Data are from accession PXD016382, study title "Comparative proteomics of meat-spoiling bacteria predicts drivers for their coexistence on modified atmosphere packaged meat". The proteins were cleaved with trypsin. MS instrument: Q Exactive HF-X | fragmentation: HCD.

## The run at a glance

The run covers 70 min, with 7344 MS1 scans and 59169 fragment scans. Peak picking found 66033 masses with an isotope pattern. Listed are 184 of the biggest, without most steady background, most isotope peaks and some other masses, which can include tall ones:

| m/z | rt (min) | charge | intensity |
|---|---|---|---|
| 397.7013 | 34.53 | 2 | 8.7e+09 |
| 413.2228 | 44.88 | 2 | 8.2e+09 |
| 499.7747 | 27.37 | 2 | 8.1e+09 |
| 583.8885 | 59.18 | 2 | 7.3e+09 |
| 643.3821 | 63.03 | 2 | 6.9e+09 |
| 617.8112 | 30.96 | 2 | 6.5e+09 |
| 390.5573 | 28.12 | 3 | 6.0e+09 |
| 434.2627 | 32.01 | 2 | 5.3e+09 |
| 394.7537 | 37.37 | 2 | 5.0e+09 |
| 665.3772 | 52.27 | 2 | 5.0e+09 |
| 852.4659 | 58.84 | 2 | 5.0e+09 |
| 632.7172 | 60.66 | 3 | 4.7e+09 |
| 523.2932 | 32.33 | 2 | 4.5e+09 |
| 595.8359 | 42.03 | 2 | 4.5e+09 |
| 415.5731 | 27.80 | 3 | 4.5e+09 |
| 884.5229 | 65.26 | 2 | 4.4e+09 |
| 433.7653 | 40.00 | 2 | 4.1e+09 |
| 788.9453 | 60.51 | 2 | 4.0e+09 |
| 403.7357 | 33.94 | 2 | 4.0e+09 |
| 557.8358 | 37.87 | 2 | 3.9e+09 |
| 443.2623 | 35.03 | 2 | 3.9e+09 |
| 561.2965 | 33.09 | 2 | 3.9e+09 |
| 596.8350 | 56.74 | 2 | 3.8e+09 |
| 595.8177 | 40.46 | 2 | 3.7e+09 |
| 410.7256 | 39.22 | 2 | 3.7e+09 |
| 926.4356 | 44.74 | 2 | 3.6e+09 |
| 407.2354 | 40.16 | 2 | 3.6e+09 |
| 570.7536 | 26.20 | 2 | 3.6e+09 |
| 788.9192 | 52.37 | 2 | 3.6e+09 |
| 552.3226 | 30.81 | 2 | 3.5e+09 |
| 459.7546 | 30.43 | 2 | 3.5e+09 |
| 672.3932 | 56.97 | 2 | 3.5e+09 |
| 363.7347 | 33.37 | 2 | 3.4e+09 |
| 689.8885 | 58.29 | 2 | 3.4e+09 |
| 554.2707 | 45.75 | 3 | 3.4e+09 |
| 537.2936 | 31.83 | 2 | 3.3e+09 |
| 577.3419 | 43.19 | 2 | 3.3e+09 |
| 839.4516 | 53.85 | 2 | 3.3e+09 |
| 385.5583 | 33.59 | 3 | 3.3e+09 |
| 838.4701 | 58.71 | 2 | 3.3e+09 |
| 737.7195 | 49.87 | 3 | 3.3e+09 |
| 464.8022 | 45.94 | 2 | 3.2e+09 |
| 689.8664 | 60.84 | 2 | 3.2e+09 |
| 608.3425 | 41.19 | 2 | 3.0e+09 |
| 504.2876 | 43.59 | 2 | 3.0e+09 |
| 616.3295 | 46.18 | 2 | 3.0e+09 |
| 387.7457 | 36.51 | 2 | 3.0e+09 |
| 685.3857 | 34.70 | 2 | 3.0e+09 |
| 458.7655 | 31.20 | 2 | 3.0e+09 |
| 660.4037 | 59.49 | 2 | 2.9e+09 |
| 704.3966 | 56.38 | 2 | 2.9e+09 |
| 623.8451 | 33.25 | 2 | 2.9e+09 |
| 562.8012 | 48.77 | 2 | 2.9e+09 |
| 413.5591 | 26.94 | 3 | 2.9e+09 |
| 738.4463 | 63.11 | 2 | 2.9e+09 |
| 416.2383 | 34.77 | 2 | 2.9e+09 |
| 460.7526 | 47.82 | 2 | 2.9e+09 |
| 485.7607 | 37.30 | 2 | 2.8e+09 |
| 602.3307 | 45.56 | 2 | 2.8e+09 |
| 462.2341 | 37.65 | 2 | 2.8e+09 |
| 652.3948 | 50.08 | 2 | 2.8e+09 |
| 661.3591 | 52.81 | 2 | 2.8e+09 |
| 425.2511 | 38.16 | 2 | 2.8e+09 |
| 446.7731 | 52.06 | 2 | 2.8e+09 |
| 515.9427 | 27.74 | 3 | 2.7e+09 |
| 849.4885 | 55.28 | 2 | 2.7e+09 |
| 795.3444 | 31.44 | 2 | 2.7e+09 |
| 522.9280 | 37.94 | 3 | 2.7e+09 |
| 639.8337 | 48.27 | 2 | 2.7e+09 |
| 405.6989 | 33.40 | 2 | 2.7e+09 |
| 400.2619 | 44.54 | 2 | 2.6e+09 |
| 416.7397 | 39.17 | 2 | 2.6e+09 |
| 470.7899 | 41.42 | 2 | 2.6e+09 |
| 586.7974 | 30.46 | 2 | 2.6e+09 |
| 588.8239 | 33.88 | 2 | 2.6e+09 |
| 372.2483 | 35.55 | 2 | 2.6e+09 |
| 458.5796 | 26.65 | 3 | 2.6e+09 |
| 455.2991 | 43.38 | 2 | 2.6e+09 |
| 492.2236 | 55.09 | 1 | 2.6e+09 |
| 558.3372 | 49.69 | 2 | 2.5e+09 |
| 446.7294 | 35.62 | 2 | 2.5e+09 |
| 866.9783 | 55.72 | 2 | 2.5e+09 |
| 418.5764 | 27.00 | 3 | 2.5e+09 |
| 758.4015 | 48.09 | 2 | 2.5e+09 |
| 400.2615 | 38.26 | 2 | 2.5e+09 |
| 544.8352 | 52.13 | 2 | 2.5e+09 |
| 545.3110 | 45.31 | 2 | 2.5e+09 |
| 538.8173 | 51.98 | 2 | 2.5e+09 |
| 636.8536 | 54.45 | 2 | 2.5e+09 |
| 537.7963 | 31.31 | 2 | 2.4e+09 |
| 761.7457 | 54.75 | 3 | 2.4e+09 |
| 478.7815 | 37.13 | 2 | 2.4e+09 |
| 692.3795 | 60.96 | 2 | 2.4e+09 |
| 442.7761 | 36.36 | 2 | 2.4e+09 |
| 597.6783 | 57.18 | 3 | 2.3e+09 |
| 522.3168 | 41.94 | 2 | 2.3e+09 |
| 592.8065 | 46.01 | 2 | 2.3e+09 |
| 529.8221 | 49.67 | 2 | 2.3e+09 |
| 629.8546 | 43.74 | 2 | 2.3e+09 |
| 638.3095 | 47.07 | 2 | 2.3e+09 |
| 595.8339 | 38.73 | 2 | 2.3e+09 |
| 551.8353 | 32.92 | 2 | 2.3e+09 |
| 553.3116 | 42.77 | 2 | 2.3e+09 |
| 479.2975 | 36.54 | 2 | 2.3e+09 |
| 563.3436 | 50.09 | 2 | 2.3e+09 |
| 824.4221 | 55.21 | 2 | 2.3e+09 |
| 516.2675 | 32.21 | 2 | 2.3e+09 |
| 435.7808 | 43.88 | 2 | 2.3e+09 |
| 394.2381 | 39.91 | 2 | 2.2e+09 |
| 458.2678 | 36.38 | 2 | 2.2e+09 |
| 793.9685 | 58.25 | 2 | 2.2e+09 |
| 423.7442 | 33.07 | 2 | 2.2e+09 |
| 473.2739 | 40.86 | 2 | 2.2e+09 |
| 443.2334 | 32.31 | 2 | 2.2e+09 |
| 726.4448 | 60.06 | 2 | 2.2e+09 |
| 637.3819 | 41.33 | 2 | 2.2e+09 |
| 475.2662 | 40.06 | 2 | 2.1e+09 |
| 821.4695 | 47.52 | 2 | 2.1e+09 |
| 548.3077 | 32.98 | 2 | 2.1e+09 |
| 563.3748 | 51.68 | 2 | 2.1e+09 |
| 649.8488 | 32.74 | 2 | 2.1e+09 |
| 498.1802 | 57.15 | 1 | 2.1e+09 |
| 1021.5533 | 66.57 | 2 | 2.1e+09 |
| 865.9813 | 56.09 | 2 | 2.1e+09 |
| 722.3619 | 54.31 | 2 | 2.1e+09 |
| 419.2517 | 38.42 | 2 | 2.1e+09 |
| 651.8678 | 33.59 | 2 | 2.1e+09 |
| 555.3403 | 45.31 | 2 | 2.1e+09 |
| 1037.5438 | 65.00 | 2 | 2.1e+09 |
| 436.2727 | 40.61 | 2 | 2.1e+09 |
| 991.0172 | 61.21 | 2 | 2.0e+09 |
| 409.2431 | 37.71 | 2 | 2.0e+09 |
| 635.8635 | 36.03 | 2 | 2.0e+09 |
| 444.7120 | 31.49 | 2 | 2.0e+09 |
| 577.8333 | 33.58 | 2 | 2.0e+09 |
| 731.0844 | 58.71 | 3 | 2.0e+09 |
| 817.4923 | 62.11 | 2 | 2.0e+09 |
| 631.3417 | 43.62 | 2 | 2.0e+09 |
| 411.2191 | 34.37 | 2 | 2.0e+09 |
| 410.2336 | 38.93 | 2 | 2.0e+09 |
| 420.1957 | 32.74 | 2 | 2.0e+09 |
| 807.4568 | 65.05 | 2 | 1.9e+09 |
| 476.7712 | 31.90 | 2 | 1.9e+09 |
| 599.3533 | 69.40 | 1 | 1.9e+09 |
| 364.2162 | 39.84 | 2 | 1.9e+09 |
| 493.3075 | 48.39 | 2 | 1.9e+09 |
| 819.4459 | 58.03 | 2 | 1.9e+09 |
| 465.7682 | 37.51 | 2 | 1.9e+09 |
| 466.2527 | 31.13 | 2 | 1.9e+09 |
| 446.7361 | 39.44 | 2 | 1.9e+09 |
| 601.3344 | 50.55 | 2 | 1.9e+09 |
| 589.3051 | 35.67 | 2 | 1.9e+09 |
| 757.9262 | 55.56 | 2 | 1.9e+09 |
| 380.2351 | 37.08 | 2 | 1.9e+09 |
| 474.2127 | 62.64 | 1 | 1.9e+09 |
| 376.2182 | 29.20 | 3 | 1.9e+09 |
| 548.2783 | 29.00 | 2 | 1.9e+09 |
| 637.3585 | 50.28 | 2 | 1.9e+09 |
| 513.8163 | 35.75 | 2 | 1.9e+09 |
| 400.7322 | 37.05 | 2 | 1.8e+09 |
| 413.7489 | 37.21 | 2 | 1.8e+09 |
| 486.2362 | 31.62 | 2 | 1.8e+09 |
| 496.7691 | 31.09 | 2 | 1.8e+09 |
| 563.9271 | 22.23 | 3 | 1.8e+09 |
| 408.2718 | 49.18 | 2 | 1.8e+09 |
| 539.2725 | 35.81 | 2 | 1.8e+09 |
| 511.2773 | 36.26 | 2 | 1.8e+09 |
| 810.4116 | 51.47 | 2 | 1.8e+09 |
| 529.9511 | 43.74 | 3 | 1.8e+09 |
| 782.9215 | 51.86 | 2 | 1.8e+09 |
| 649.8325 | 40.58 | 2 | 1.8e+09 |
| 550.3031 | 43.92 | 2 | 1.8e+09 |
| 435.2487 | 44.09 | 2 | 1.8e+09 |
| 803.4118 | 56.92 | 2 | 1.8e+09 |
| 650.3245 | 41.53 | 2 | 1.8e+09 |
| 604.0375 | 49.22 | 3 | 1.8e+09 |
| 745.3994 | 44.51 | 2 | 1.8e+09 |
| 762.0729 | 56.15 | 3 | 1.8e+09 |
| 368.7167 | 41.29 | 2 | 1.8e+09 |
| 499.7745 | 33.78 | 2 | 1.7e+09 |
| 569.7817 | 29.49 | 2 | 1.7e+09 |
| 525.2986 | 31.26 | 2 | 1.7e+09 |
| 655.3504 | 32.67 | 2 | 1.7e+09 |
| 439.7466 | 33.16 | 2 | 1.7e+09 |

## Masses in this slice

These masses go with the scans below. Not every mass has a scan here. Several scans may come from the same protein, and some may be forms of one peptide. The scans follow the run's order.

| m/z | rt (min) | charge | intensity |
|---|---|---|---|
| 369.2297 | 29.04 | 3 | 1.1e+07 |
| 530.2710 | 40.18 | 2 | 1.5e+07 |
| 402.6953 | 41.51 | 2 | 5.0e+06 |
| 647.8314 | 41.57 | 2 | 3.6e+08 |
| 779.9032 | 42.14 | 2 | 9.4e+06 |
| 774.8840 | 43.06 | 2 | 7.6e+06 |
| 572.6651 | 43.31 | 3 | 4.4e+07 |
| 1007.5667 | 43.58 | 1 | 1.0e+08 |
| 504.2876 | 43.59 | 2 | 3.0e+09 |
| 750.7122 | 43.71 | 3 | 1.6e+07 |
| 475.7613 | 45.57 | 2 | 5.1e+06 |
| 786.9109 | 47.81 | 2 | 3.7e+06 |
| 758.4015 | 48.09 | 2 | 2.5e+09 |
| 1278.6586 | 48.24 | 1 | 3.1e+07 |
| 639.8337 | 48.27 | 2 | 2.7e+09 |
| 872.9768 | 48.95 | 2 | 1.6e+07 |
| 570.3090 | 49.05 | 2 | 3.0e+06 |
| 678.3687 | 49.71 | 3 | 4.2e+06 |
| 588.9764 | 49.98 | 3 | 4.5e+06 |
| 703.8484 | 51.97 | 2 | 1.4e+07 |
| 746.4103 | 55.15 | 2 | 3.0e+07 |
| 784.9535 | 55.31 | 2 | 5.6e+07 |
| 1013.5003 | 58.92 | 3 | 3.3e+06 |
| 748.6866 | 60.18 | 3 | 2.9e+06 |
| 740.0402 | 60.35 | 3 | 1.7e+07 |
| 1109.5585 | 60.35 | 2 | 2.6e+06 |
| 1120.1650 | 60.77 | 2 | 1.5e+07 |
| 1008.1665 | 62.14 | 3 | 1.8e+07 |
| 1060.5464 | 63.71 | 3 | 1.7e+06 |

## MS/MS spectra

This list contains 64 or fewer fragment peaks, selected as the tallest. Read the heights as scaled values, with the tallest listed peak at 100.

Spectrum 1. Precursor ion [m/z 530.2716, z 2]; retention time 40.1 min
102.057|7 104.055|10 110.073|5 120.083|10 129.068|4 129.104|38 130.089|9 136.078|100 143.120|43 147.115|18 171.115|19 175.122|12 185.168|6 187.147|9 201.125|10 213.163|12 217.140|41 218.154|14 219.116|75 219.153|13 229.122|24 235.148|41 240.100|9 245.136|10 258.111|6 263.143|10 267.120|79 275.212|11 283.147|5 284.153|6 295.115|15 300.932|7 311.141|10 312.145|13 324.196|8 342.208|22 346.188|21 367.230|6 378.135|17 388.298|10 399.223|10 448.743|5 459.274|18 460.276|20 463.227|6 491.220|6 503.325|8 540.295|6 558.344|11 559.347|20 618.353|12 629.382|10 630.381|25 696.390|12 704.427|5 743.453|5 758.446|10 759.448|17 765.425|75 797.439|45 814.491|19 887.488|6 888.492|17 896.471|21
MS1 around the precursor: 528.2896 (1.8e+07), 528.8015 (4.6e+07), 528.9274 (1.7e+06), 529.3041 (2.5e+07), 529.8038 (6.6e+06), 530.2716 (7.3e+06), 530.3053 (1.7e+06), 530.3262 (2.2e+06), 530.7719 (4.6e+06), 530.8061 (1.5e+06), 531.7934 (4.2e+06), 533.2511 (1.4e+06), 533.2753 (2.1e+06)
Leading candidate: YMFDDLKK (prob. 0.99)
Assignments:
104.055: M immonium
120.083: F immonium
129.104: y1-H2O
130.089: y1-NH3
136.078: Y immonium
147.115: y1
267.120: a2
275.212: y2
295.115: b2
378.135: internal FDD
388.298: y3
491.220: internal FDDL
503.325: y4
618.353: y5
765.425: y6
896.471: y7
Probably mixed in: GIEQAVIGNR, charge 2, m/z 528.80; its peaks: b2 171.115, y1 175.122, y3 346.188, y4 459.274, y5 558.344, y6 629.382

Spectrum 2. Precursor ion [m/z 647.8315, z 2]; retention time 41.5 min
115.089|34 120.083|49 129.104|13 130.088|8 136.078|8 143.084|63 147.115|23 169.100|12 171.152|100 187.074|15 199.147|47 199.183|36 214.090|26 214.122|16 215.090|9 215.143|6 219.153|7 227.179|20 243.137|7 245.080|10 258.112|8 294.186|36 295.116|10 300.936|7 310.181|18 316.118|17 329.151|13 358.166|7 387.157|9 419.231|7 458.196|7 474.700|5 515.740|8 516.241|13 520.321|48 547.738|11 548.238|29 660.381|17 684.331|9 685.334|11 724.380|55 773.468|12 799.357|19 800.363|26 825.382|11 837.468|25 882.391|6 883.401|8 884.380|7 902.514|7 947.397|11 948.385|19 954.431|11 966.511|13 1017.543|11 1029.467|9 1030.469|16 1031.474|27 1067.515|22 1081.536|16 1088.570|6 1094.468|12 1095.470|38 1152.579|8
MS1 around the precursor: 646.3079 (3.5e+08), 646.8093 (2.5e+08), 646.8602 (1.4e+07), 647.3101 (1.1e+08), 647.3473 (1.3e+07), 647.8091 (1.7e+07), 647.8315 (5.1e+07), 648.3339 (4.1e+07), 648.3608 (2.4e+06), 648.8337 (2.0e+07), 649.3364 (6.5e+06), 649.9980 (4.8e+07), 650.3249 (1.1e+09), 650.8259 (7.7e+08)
Leading candidate: AAADELGM[+15.9949]PLYK (prob. 0.99)
Assignments:
115.089: a2
129.104: y1-H2O
130.088: y1-NH3
136.078: Y immonium
143.084: b2
147.115: y1
214.122: b3
258.112: internal AAD
310.181: y2
316.118: internal ADE
329.151: b4
358.166: internal DEL
387.157: internal AADE
458.196: b5
520.321: y4
660.381: y6-CH4SO
724.380: y6
773.468: y7-CH4SO
837.468: y7
902.514: y8-CH4SO
966.511: y8
1017.543: y9-CH4SO
1081.536: y9
1152.579: y10

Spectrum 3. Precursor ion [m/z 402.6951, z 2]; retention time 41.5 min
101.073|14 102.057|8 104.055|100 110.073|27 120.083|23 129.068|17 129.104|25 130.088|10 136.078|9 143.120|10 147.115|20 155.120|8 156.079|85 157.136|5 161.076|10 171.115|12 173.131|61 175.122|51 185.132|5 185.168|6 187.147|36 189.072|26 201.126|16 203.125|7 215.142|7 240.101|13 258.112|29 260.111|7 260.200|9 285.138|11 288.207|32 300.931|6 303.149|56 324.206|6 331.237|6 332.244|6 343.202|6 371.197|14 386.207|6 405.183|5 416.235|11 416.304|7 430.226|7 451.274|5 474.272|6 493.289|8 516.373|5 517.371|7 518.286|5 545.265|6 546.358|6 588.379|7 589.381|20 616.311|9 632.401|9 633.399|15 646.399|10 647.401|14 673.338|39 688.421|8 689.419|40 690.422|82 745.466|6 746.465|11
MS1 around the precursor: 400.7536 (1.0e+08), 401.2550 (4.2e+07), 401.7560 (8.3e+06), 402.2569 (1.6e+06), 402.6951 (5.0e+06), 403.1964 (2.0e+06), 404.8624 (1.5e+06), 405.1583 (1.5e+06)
Leading candidate: MGAEIFH (prob. 0.98)
Assignments:
102.057: E immonium
104.055: M immonium
110.073: H immonium
120.083: F immonium
156.079: y1
161.076: a2
189.072: b2
240.101: internal GAE-H2O
258.112: internal GAE
260.111: b3
285.138: y2-H2O
303.149: y2
371.197: internal GAEI
416.235: y3
616.311: y5
673.338: y6

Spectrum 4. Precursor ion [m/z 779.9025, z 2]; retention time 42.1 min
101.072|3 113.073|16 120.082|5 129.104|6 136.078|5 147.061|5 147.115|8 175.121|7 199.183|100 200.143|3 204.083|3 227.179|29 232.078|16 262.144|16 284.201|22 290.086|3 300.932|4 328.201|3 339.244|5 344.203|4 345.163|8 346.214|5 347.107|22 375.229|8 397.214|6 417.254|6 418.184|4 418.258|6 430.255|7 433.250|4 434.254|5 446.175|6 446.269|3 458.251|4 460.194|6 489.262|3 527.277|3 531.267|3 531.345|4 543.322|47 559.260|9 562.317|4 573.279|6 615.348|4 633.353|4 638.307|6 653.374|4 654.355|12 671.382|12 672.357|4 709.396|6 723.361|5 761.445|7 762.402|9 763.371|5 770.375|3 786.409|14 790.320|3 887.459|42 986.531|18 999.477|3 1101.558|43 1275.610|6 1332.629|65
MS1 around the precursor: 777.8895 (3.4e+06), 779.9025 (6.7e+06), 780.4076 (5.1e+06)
Leading candidate: unassigned

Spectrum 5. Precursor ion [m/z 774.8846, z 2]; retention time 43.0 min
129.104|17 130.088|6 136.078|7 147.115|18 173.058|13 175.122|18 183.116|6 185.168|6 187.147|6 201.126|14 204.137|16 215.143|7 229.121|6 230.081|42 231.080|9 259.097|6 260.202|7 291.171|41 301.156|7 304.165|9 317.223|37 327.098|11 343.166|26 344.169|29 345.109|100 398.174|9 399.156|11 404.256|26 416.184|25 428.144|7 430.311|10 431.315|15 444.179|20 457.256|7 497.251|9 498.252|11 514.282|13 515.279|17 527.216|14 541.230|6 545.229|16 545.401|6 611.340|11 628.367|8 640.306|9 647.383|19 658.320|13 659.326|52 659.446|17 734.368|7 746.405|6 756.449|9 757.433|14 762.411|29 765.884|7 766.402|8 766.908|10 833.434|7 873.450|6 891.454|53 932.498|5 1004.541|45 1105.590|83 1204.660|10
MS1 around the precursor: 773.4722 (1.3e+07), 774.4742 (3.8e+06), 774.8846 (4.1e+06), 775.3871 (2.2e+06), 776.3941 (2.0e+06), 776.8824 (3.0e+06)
Leading candidate: DGGDVTLEDGSVISGK (prob. 0.99)
Assignments:
129.104: y1-H2O
130.088: y1-NH3
147.115: y1
173.058: b2
183.116: internal VT-H2O
187.147: internal TL-CO
201.126: internal VT
204.137: y2
215.143: internal TL
230.081: b3
291.171: y3
327.098: b4-H2O
345.109: b4
404.256: y4
416.184: a5
444.179: b5
527.216: b6-H2O
545.229: b6
640.306: b7-H2O
647.383: y7
658.320: b7
762.411: y8
765.884: precursor-H2O^2
873.450: y9-H2O
891.454: y9
1004.541: y10
1105.590: y11
1204.660: y12

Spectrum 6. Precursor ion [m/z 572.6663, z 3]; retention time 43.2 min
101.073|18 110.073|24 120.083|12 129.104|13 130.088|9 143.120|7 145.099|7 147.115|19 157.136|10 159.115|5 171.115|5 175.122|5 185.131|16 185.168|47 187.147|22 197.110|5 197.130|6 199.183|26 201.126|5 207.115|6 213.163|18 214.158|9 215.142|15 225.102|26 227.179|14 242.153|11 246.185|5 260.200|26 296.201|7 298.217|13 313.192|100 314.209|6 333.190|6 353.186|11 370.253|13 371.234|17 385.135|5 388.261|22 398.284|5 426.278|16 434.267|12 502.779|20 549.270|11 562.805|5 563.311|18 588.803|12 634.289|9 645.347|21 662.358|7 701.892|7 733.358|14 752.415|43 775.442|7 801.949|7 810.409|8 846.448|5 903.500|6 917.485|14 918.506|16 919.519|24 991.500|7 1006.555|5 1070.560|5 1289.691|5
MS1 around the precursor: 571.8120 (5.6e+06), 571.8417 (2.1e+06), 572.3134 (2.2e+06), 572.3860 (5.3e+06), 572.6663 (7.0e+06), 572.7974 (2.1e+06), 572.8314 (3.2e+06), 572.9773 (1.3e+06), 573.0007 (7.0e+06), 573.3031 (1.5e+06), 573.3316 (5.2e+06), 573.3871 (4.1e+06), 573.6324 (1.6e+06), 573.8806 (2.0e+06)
Leading candidate: IVTILGDTRPTDTSVK (prob. 0.99)
Assignments:
129.104: y1-H2O
130.088: y1-NH3
147.115: y1
185.168: a2
213.163: b2
246.185: y2
296.201: b3-H2O
314.209: b3
434.267: y4
502.779: y9^2
588.803: y11^2
645.347: y12^2
701.892: y13^2
752.415: y14^2
801.949: y15^2
903.500: y8
1289.691: y12

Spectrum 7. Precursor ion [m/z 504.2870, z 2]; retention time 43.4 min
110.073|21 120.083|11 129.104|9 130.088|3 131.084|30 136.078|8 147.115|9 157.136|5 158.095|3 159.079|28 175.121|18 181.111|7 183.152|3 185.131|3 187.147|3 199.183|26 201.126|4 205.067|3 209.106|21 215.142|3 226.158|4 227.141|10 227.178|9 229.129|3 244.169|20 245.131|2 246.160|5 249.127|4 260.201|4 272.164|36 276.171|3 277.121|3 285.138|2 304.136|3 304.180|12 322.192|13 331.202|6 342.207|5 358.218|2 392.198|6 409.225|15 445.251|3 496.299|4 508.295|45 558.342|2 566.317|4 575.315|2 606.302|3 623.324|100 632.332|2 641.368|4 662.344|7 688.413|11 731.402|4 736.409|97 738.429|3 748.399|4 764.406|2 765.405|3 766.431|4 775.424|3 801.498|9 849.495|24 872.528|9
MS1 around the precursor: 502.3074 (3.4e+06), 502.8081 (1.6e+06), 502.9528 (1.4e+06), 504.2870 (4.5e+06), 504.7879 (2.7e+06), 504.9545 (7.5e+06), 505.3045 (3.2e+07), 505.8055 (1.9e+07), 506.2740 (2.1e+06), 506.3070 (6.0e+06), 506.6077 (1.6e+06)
Leading candidate: SAIIDVYAR (prob. 0.99)
Assignments:
131.084: a2
136.078: Y immonium
157.136: internal AI-CO
158.095: y1-NH3
159.079: b2
175.121: y1
185.131: internal AI
199.183: internal II-CO
227.178: internal II
244.169: a3
246.160: y2
272.164: b3
342.207: internal IID
392.198: y3-NH3
409.225: y3
508.295: y4
606.302: y5-NH3
623.324: y5
736.409: y6
849.495: y7
Probably mixed in: AKDVNLPLSAEDIK, charge 3, m/z 504.95; its peaks: y1 147.115, y2 260.201, y5 575.315, b6 641.368, y6 662.344, b7 738.429

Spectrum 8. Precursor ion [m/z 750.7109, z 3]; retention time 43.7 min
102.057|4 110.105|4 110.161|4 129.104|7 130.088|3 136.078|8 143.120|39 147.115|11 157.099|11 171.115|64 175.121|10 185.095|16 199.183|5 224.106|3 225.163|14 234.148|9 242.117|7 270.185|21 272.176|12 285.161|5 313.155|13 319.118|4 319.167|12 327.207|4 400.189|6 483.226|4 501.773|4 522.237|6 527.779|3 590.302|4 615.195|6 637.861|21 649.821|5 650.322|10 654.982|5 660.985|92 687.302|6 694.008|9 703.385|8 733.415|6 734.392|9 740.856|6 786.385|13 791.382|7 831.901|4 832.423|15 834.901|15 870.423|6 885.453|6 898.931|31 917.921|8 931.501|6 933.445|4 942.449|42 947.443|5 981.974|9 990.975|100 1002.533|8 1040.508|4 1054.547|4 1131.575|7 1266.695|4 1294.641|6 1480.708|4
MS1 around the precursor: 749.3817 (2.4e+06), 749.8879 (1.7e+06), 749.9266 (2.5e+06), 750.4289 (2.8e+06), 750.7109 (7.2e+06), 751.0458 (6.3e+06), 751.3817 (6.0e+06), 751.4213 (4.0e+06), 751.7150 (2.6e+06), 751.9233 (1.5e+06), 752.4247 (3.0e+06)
Leading candidate: GIVPSGASTGEYEAVELRDGDK (prob. 0.99)
Assignments:
102.057: E immonium
129.104: y1-H2O
130.088: y1-NH3
136.078: Y immonium
143.120: a2
147.115: y1
157.099: internal PS-CO
171.115: b2
185.095: internal PS
224.106: internal PSG-H2O
242.117: internal PSG
270.185: b3
313.155: internal PSGA
319.167: y3
400.189: internal PSGAS
501.773: y9^2
590.302: y5
660.985: y19^3
694.008: y20^3
703.385: y6
740.856: y13^2
791.382: y14^2
832.423: y7
834.901: y15^2
870.423: y16^2
898.931: y17^2
931.501: y8
933.445: y18-H2O^2
942.449: y18^2
981.974: y19-H2O^2
990.975: y19^2
1002.533: y9
1040.508: y20^2
1131.575: y10
1294.641: y11
1480.708: y13

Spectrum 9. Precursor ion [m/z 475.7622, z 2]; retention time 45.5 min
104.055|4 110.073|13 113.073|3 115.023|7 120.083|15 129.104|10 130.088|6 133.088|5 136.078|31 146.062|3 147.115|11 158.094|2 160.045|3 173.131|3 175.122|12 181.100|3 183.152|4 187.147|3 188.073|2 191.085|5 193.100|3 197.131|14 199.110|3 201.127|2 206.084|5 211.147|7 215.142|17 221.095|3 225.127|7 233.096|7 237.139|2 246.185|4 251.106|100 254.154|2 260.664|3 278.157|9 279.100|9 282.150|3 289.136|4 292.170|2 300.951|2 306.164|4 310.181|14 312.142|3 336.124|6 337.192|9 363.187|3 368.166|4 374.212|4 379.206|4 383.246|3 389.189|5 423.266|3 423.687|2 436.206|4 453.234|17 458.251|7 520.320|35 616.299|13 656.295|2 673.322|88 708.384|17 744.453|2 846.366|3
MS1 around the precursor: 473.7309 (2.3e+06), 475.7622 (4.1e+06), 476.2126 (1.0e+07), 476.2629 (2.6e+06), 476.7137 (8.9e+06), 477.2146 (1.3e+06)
Relative to scan 2, this peptide measures about 344.14 Da lighter. The peaks in common include scan 2's y1, y2 and y4.
Leading candidate: ELGMPLYK (prob. 0.99)
Assignments:
104.055: M immonium
129.104: y1-H2O
130.088: y1-NH3
136.078: Y immonium
147.115: y1
215.142: a2
225.127: b2-H2O
260.664: y4^2
282.150: b3-H2O
292.170: y2-H2O
310.181: y2
374.212: internal PLY
423.266: y3
520.320: y4
708.384: y6

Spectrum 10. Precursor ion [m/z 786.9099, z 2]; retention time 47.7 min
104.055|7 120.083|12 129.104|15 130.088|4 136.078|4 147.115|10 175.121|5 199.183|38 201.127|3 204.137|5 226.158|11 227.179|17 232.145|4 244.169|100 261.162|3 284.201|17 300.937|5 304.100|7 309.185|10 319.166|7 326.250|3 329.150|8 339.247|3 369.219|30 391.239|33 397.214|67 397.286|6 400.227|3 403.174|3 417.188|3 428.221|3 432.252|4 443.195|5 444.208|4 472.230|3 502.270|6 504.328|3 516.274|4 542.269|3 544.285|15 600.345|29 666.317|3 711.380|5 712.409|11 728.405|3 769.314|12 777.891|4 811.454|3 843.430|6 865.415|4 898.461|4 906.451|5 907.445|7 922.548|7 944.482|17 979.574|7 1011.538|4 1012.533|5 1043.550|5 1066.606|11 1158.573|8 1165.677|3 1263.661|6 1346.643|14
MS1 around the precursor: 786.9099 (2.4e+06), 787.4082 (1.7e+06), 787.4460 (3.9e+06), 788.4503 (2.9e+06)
Leading candidate: IIGMDVTDQPALD[+57.0215]K (prob. 0.75)
Assignments:
104.055: M immonium
129.104: y1-H2O
130.088: y1-NH3
147.115: y1
199.183: a2
227.179: b2
284.201: b3
304.100: internal GMD
319.166: y2
403.174: internal GMDV
417.188: internal IGMD
432.252: y3
600.345: y5
711.380: y6-NH3
728.405: y6
843.430: y7
944.482: y8
1043.550: y9
1158.573: y10
1346.643: y12

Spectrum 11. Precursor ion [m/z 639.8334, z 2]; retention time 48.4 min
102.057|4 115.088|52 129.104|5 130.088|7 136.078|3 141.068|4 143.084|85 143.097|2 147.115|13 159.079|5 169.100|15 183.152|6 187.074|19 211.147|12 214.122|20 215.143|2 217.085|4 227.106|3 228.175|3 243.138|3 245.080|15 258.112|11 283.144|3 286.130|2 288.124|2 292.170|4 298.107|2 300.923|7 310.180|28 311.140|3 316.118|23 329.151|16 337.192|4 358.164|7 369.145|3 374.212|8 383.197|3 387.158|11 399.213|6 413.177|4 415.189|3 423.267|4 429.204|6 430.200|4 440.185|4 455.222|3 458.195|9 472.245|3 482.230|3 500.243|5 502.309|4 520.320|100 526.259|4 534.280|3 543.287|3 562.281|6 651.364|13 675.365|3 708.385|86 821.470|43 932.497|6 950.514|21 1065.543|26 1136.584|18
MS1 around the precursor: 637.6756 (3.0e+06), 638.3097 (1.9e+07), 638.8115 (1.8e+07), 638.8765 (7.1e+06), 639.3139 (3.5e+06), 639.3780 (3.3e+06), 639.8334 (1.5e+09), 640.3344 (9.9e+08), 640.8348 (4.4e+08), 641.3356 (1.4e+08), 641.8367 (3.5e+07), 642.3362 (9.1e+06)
Relative to scan 2, this peptide measures about 16.00 Da lighter. The peaks in common include scan 2's b2, b3, b4, b5, y1, y2 and y4. Shifted by that mass: scan 2's y6 to 708.385, y7 to 821.470, y8 to 950.514, y9 to 1065.543, y10 to 1136.584.
Leading candidate: AAADELGMPLYK (prob. 0.99)
Assignments:
102.057: E immonium
115.088: a2
129.104: y1-H2O
130.088: y1-NH3
136.078: Y immonium
143.084: b2
147.115: y1
159.079: internal AD-CO
183.152: internal PL-CO
187.074: internal AD
211.147: internal PL
214.122: b3
215.143: internal EL-CO
217.085: internal DE-CO
243.138: internal EL
245.080: internal DE
258.112: internal AAD
292.170: y2-H2O
298.107: internal ADE-H2O
310.180: y2
311.140: b4-H2O
316.118: internal ADE
329.151: b4
358.164: internal DEL
374.212: internal PLY
387.158: internal AADE
399.213: internal LGMP
415.189: internal DELG
423.267: y3
429.204: internal ADEL
430.200: a5
440.185: b5-H2O
458.195: b5
502.309: y4-H2O
520.320: y4
651.364: y5
708.385: y6
821.470: y7
932.497: y8-H2O
950.514: y8
1065.543: y9
1136.584: y10

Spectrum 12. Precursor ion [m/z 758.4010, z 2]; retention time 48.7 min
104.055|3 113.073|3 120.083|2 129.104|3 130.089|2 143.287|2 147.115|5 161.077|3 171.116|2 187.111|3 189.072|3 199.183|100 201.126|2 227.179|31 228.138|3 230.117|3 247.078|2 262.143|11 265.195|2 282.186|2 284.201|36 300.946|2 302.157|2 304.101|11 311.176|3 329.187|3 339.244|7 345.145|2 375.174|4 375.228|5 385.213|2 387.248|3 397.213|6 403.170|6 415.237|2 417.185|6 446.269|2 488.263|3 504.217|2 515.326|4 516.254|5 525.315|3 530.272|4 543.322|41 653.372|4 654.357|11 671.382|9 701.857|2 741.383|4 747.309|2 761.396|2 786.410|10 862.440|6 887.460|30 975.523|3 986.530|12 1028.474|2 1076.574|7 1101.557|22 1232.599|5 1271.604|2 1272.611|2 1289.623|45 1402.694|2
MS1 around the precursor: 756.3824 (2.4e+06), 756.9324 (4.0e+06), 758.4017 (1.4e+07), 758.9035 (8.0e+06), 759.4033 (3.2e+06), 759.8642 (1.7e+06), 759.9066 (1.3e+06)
Leading candidate: IIGMDVTDQPALDK (prob. 0.99)
Assignments:
104.055: M immonium
129.104: y1-H2O
130.089: y1-NH3
147.115: y1
161.077: internal GM-CO
171.116: internal IG
189.072: internal GM
199.183: a2
201.126: internal VT
227.179: b2
247.078: internal MD
262.143: y2
282.186: internal PAL
284.201: b3
302.157: internal IGM
304.101: internal GMD
345.145: internal TDQ
375.228: y3
397.213: internal PALD
403.170: internal GMDV
417.185: internal IGMD
446.269: y4
525.315: y5-H2O
530.272: b5
543.322: y5
653.372: y6-H2O
654.357: y6-NH3
671.382: y6
701.857: y13^2
786.410: y7
887.460: y8
986.530: y9
1101.557: y10
1232.599: y11
1271.604: y12-H2O
1272.611: y12-H2O isotope
1289.623: y12

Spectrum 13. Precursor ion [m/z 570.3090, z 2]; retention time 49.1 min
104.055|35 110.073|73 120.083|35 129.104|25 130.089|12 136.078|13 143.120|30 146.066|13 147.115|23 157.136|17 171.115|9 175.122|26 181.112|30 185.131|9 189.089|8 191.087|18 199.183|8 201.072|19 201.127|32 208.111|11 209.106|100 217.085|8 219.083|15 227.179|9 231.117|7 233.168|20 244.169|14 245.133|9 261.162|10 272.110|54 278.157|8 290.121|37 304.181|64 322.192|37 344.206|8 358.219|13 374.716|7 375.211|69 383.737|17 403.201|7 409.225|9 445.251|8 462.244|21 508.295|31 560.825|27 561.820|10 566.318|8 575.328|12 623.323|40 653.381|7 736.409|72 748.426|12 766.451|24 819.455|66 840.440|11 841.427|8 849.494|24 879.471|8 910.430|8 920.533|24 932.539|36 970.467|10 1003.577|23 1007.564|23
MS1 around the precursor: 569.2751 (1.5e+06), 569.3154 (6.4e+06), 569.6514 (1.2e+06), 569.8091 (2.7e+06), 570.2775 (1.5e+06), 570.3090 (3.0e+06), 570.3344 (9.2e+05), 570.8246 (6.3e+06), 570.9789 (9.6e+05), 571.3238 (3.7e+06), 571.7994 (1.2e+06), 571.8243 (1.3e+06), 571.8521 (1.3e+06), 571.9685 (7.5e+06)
Leading candidate: MSAIIDVYAR via the M+1 peak (prob. 0.99)
Assignments:
104.055: M immonium
136.078: Y immonium
175.122: y1
191.087: a2
201.072: b2-H2O
219.083: b2
272.110: b3-H2O
290.121: b3
409.225: y3
508.295: y4
623.323: y5
736.409: y6
849.494: y7
920.533: y8
1007.564: y9

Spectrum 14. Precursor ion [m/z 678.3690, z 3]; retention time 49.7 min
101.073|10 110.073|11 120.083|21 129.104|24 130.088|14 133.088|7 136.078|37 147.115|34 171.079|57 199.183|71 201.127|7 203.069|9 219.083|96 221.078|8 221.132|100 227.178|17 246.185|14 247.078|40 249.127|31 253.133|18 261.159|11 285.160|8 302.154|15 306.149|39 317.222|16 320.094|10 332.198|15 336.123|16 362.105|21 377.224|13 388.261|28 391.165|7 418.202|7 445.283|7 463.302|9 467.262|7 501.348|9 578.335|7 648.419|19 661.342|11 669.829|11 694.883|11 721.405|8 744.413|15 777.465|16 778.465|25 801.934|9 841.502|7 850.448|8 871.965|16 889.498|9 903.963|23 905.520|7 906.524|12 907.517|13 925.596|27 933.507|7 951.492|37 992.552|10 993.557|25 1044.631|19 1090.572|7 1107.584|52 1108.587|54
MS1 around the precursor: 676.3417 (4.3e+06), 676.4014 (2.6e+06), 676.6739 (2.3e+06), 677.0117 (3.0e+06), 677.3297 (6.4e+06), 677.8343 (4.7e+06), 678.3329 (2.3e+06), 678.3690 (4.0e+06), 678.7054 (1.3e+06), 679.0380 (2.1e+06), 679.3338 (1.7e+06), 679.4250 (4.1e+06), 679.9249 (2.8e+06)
Leading candidate: IIGM[+15.9949]DVTDQPALDKLM[+15.9949]IK (prob. 0.90)
Assignments:
101.073: Q immonium
129.104: y1-H2O
130.088: y1-NH3
147.115: y1
199.183: a2
227.178: b2
320.094: internal GM[+15.9949]D
578.335: y10-NH3^2
648.419: y5
694.883: y12^2
744.413: y13^2
801.934: y14^2
871.965: y16-CH4SO^2
903.963: y16^2
951.492: y17-H2O^2
1044.631: y9
Probably mixed in: DMDSQEFIAAVK, charge 2, m/z 677.33; its peaks: y2 246.185, b2 247.078, y3 317.222, b3 362.105, y4 388.261, y5 501.348, y7 777.465, y8 905.520, y9 992.552, y10 1107.584

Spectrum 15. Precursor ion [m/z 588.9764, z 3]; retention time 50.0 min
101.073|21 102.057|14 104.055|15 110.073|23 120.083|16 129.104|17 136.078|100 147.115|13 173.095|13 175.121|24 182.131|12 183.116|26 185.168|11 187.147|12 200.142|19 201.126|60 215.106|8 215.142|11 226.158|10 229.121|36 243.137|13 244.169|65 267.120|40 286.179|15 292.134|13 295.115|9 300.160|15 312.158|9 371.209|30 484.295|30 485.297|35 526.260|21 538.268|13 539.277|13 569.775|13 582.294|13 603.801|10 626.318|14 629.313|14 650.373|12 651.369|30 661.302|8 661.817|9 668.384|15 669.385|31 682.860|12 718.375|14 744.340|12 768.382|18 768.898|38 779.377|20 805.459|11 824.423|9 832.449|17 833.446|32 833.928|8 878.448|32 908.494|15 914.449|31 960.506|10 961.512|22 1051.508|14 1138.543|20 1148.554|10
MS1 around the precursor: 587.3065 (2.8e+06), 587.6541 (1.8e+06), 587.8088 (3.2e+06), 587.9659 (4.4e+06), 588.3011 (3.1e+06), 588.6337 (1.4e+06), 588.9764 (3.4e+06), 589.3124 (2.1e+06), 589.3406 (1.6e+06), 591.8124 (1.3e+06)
Leading candidate: VETALLSHGIDSYGFR (prob. 0.99)
Assignments:
102.057: E immonium
110.073: H immonium
120.083: F immonium
136.078: Y immonium
173.095: internal TA
175.121: y1
201.126: a2
229.121: b2
286.179: internal TAL
312.158: b3-H2O
526.260: y9^2
569.775: y10^2
626.318: y11^2
629.313: y5
682.860: y12^2
718.375: y13^2
744.340: y6
768.898: y14^2
824.423: y15-H2O^2
908.494: b9
914.449: y8
1051.508: y9
1138.543: y10

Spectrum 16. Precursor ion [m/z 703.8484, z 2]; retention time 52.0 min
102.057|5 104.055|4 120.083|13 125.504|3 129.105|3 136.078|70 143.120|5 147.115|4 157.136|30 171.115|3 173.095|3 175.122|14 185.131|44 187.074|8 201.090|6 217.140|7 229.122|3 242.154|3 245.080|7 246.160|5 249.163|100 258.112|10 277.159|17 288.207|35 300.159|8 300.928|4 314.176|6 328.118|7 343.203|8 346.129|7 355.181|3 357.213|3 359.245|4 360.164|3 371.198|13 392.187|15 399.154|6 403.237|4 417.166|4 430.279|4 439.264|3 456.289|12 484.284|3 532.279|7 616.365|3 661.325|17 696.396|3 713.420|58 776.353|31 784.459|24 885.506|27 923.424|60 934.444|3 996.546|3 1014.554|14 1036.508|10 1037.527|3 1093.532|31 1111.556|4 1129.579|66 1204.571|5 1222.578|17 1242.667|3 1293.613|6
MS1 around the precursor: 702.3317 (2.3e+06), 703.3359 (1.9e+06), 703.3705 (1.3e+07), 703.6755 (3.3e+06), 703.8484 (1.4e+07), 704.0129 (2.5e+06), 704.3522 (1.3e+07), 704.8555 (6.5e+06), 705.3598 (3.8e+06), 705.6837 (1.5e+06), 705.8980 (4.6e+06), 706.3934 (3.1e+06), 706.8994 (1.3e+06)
Leading candidate: LAEGLFDEEDLR (prob. 0.90)
Assignments:
102.057: E immonium
120.083: F immonium
157.136: a2
175.122: y1
185.131: b2
258.112: internal AEG
288.207: y2
300.159: internal EGL
314.176: b3
343.203: a4
371.198: b4
403.237: y3
456.289: a5
484.284: b5
532.279: y4
661.325: y5
776.353: y6
923.424: y7
1036.508: y8
1093.532: y9
1204.571: y10-H2O
1222.578: y10
1293.613: y11
Probably mixed in: YIDETAPWALAR, charge 2, m/z 703.37; its peaks: y2 246.160, b2 277.159, y3 359.245, b3 392.187, y5 616.365, y6 713.420, y7 784.459, y8 885.506, y9 1014.554, y10 1129.579, y11 1242.667

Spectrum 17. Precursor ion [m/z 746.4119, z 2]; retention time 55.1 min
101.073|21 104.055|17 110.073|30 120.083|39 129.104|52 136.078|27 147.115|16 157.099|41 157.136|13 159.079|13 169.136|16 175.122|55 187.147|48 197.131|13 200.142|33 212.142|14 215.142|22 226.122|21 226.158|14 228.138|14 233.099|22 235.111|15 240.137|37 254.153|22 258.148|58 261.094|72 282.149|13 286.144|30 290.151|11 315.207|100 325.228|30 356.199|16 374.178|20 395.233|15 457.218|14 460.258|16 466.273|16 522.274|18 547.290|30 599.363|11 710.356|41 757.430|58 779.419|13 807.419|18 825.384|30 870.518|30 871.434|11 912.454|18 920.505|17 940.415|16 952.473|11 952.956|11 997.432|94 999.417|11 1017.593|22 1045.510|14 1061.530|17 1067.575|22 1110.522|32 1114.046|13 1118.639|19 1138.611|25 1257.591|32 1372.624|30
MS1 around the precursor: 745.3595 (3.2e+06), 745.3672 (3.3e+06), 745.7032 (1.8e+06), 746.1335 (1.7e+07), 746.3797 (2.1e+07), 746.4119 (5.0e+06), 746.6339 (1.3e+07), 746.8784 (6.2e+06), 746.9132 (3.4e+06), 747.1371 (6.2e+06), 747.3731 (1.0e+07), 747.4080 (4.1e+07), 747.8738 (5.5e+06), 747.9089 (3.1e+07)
Leading candidate: MELTFLGTGAGVPAK (prob. 0.99)
Assignments:
104.055: M immonium
120.083: F immonium
129.104: y1-H2O
147.115: y1
200.142: y2-H2O
233.099: a2
254.153: internal GVP
261.094: b2
315.207: y3
374.178: b3
457.218: b4-H2O
599.363: y7
757.430: y9
870.518: y10
1017.593: y11
1118.639: y12
Probably mixed in: NLQAFLTDETLTK, charge 2, m/z 747.41; its peaks: b2 228.138, b3 356.199, y7 807.419, y8 920.505, y9 1067.575, y10 1138.611

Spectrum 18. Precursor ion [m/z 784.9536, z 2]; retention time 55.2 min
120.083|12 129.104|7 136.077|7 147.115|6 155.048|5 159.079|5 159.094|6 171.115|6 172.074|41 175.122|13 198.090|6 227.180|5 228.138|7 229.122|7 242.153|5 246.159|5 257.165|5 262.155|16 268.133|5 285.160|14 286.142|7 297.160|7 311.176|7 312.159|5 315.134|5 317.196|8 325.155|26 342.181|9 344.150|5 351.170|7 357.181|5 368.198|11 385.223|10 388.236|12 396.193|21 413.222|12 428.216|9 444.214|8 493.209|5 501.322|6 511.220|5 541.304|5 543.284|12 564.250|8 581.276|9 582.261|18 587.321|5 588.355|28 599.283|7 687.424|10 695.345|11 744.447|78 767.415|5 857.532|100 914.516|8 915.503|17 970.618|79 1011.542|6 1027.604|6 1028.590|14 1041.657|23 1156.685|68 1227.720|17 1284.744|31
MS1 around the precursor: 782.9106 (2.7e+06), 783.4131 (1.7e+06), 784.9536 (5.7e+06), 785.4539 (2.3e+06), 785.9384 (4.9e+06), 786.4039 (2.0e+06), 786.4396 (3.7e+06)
Leading candidate: GNLGAN[+0.9840]AILGVSIAAAR (prob. 0.98)
Assignments:
155.048: b2-NH3
171.115: internal LG
172.074: b2
175.122: y1
227.180: internal IL
228.138: internal NL
242.153: internal LGA
246.159: y2
257.165: a3
268.133: b3-NH3
285.160: b3
315.134: internal GAN[+0.9840]A
317.196: y3
325.155: b4-NH3
342.181: b4
357.181: internal LGAN[+0.9840]
385.223: a5
388.236: y4
396.193: b5-NH3
413.222: b5
501.322: y5
511.220: b6-NH3
581.276: b7-H2O
582.261: b7-NH3
588.355: y6
599.283: b7
687.424: y7
695.345: b8-NH3
744.447: y8
857.532: y9
970.618: y10
1041.657: y11
1156.685: y12
1227.720: y13
1284.744: y14

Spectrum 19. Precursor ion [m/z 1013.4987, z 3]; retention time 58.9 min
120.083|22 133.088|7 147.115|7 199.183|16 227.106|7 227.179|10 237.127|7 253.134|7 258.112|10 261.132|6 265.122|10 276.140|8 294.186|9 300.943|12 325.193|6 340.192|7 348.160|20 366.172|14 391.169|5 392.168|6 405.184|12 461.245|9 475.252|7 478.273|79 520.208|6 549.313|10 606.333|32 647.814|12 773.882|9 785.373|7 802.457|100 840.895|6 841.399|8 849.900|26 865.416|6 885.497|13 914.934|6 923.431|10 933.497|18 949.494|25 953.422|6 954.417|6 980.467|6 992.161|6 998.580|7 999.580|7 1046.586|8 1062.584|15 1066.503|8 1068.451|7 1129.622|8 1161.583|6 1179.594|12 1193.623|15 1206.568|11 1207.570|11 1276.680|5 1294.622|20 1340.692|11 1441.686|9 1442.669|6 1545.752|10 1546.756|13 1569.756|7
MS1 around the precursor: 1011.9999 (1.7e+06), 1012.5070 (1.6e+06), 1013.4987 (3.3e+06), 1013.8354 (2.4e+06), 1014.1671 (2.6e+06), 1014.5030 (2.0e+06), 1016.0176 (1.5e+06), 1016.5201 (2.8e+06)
Leading candidate: IINGGSHADNSIDFQEFMIM[+15.9949]PVGAPSFK (prob. 0.90); or IINGGSHADNSIDFQEFM[+15.9949]IMPVGAPSFK (prob. 0.05)
The fragments leave the site open.
Assignments for the first candidate:
120.083: F immonium
147.115: y1
199.183: a2
227.179: b2
258.112: internal QE
261.132: internal IM[+15.9949]
276.140: internal FQ
294.186: y2
325.193: internal PVGA
391.169: internal DFQ
405.184: internal FQE
461.245: y4-NH3
475.252: y9^2
478.273: y4
520.208: internal DFQE
549.313: y5
606.333: y6
647.814: b13^2
785.373: b15^2
802.457: y8
840.895: b16-H2O^2
841.399: b16-H2O^2 isotope
849.900: b16^2
885.497: y9-CH4SO
914.934: b17-NH3^2
923.431: b17^2
949.494: y9
992.161: precursor-CH4SO^3
998.580: y10-CH4SO
999.580: y10-CH4SO isotope
1062.584: y10
1066.503: b11
1129.622: y11-CH4SO
1161.583: b12-H2O
1179.594: b12
1193.623: y11
1294.622: b13
1340.692: y12
1441.686: b14
1569.756: b15

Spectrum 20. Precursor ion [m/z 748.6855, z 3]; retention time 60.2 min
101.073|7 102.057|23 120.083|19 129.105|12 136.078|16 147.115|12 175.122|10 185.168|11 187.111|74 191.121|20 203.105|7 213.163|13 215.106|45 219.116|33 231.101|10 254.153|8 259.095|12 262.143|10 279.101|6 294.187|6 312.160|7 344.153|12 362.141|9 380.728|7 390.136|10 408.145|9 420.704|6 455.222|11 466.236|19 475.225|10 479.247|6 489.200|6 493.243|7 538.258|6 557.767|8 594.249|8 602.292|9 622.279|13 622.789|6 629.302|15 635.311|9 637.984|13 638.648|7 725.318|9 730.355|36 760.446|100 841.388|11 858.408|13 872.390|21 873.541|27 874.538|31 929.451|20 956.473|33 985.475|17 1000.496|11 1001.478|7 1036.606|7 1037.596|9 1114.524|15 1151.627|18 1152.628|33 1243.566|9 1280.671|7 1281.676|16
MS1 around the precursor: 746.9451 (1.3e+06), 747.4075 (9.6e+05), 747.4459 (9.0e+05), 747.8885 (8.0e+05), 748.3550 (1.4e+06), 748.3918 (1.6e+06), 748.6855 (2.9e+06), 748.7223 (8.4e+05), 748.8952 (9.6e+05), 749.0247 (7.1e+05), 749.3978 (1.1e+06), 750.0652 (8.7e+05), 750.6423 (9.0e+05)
Leading candidate: TEELHDFIEEAAQTYGFDK via the M+1 peak (prob. 0.99)
Assignments:
101.073: Q immonium
102.057: E immonium
120.083: F immonium
129.105: y1-H2O
136.078: Y immonium
147.115: y1
203.105: a2
231.101: b2
262.143: y2
420.704: y7-H2O^2
455.222: b4-H2O
466.236: y4
493.243: b8^2
557.767: b9^2
622.279: b10^2
629.302: y5
725.318: b6
730.355: y6
841.388: y7-NH3
858.408: y7
872.390: b7
929.451: y8
985.475: b8
1000.496: y9
1114.524: b9
1243.566: b10

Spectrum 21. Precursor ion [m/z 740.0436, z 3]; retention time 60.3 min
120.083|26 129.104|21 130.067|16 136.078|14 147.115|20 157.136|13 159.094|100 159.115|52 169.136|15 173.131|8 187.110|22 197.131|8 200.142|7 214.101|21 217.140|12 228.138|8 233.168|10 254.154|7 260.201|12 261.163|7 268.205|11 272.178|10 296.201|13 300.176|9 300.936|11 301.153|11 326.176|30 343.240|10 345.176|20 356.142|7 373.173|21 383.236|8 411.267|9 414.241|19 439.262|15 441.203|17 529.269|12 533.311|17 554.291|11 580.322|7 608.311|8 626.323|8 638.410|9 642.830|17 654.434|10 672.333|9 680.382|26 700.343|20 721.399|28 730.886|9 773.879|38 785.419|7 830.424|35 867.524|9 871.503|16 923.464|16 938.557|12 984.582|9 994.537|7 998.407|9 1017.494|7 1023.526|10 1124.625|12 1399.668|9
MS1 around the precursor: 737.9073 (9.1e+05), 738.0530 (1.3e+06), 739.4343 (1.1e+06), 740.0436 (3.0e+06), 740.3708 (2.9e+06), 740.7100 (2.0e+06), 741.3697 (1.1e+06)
Leading candidate: SVWWLFDC[+57.0215]GEATQHQLLK (prob. 0.99)
Assignments:
120.083: F immonium
129.104: y1-H2O
147.115: y1
159.094: W immonium
159.115: a2
187.110: b2
233.168: internal LF-CO
260.201: y2
261.163: internal LF
272.178: internal WL-CO
300.176: internal WL
301.153: internal ATQ
345.176: internal WW-CO
373.173: internal WW
638.410: y5
642.830: y11^2
700.343: y12^2
773.879: y13^2
830.424: y14^2
867.524: y7
923.464: y15^2
938.557: y8
1124.625: y10
1399.668: y12

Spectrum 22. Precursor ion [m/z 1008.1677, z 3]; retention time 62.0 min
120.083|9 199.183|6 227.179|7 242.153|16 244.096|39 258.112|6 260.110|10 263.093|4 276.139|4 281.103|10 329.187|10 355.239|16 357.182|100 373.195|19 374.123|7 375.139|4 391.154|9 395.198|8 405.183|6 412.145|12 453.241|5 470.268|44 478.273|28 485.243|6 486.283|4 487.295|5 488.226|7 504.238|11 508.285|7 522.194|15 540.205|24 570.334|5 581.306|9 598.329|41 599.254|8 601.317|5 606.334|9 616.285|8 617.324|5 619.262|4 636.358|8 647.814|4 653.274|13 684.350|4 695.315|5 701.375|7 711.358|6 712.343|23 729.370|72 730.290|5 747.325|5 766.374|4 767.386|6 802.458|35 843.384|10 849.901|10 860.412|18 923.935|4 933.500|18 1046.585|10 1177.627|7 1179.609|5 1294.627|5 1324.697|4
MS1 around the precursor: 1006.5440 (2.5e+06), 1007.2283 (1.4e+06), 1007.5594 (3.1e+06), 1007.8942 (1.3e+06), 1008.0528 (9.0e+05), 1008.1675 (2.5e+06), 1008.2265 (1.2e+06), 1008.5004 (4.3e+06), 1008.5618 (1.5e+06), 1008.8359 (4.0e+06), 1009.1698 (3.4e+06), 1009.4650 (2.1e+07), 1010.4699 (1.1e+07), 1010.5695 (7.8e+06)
Against scan 19, this peptide measures about 15.99 Da lighter. Recurring here: scan 19's b2, b13, b13^2, b16^2, y4, y6 and y8. Shifted by that mass: that scan's y9 to 933.500, y10 to 1046.585, y11 to 1177.627, y12 to 1324.697.
Leading candidate: IINGGSHADNSIDFQEFMIMPVGAPSFK (prob. 0.90)
Assignments:
120.083: F immonium
199.183: a2
227.179: b2
405.183: internal FQE
478.273: y4
606.334: y6
647.814: b13^2
712.343: b14-H2O^2
802.458: y8
849.901: b16^2
933.500: y9
1046.585: y10
1177.627: y11
1294.627: b13
1324.697: y12

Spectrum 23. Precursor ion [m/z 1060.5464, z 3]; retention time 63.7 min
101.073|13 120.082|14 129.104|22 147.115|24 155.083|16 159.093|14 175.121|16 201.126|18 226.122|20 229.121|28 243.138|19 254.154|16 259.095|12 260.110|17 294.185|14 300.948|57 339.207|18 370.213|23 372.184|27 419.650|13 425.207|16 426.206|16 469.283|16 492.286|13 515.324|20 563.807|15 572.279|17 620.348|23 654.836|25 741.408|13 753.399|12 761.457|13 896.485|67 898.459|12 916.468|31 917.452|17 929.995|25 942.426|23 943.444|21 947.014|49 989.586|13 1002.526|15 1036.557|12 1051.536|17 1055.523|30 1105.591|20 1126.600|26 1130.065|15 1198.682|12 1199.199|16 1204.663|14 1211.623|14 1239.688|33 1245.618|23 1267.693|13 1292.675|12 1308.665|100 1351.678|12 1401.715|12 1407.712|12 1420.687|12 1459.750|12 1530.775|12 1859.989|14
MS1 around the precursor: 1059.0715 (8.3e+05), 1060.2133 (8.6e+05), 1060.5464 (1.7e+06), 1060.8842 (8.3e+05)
Leading candidate: VSQTHLSYPLIIEEMQPGVIFEDEQFK via the M+2 peak (prob. 0.50); or VSQTHLSYPLIIEEMQ[+0.9840]PGVIFEDEQFK via the M+1 peak (prob. 0.35)
The extra dalton could be deamidation or an isotope peak.
Assignments for the first candidate:
101.073: Q immonium
120.082: F immonium
129.104: y1-H2O
147.115: y1
254.154: internal PGV
294.185: y2
372.184: internal IEE
563.807: b10^2
620.348: b11^2
654.836: y11^2
741.408: b13^2
753.399: b7
898.459: b8-H2O
916.468: b8
942.426: y7
1055.523: y8
1126.600: b10
1239.688: b11
1308.665: y11
1530.775: y26-H2O^2

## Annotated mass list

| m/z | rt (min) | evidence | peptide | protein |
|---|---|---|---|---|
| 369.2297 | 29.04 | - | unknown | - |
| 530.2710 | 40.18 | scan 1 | YMFDDLKK | rnz |
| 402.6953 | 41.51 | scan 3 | MGAEIFH | eno |
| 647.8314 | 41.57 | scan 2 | AAADELGM[+15.9949]PLYK | eno |
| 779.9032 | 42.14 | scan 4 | unknown | - |
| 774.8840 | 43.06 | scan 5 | DGGDVTLEDGSVISGK | rnz |
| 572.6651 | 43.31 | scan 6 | IVTILGDTRPTDTSVK | rnz |
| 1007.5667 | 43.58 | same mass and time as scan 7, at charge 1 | SAIIDVYAR | eno |
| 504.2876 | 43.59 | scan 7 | SAIIDVYAR | eno |
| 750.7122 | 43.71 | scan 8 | GIVPSGASTGEYEAVELRDGDK | eno |
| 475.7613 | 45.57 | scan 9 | ELGMPLYK | eno |
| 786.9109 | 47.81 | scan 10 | IIGMDVTDQPALD[+57.0215]K (uncertain) | eno, if the peptide is right |
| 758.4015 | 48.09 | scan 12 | IIGMDVTDQPALDK | eno |
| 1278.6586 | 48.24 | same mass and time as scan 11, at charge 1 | AAADELGMPLYK | eno |
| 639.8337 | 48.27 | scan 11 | AAADELGMPLYK | eno |
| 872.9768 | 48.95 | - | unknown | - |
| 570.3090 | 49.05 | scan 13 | MSAIIDVYAR via the M+1 peak | eno |
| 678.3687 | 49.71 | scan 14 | IIGM[+15.9949]DVTDQPALDKLM[+15.9949]IK | eno |
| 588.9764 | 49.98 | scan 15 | VETALLSHGIDSYGFR | rnz |
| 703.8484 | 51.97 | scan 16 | LAEGLFDEEDLR | yodD |
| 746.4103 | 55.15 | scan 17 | MELTFLGTGAGVPAK | rnz |
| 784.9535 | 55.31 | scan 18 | GNLGAN[+0.9840]AILGVSIAAAR | eno |
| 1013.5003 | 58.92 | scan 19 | IINGGSHADNSIDFQEFMIM[+15.9949]PVGAPSFK (site uncertain) | eno |
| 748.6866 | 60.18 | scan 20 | TEELHDFIEEAAQTYGFDK via the M+1 peak | yodD |
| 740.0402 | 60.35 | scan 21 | SVWWLFDC[+57.0215]GEATQHQLLK | rnz |
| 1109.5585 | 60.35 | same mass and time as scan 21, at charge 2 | SVWWLFDC[+57.0215]GEATQHQLLK | rnz |
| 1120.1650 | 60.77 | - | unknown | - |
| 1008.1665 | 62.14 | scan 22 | IINGGSHADNSIDFQEFMIMPVGAPSFK | eno |
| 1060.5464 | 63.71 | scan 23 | VSQTHLSYPLIIEEMQPGVIFEDEQFK via the M+2 peak (uncertain) | rnz |

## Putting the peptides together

- Scans 1, 5, 6, 15, 17, 21 and 23: 7 peptides of Ribonuclease Z (rnz, A0A1D2LRT5). These scans cover residues 1-15, 31-48, 106-148, 179-194, 205-220 and 274-281 of its 308 residues.
- Scans 2, 3, 7, 8, 9, 11, 12, 13, 14, 18, 19 and 22: 10 peptides of Enolase (eno, A0A1D2K5L8). These scans cover residues 1-10, 35-56, 79-96, 104-132, 149-176 and 181-187 of its 431 residues. Scan 10 may belong here too.
- Scans 16 and 20: 2 peptides of Carboxylesterase (yodD, A0A1D2KER2). These scans cover residues 60-71 and 74-92 of its 201 residues.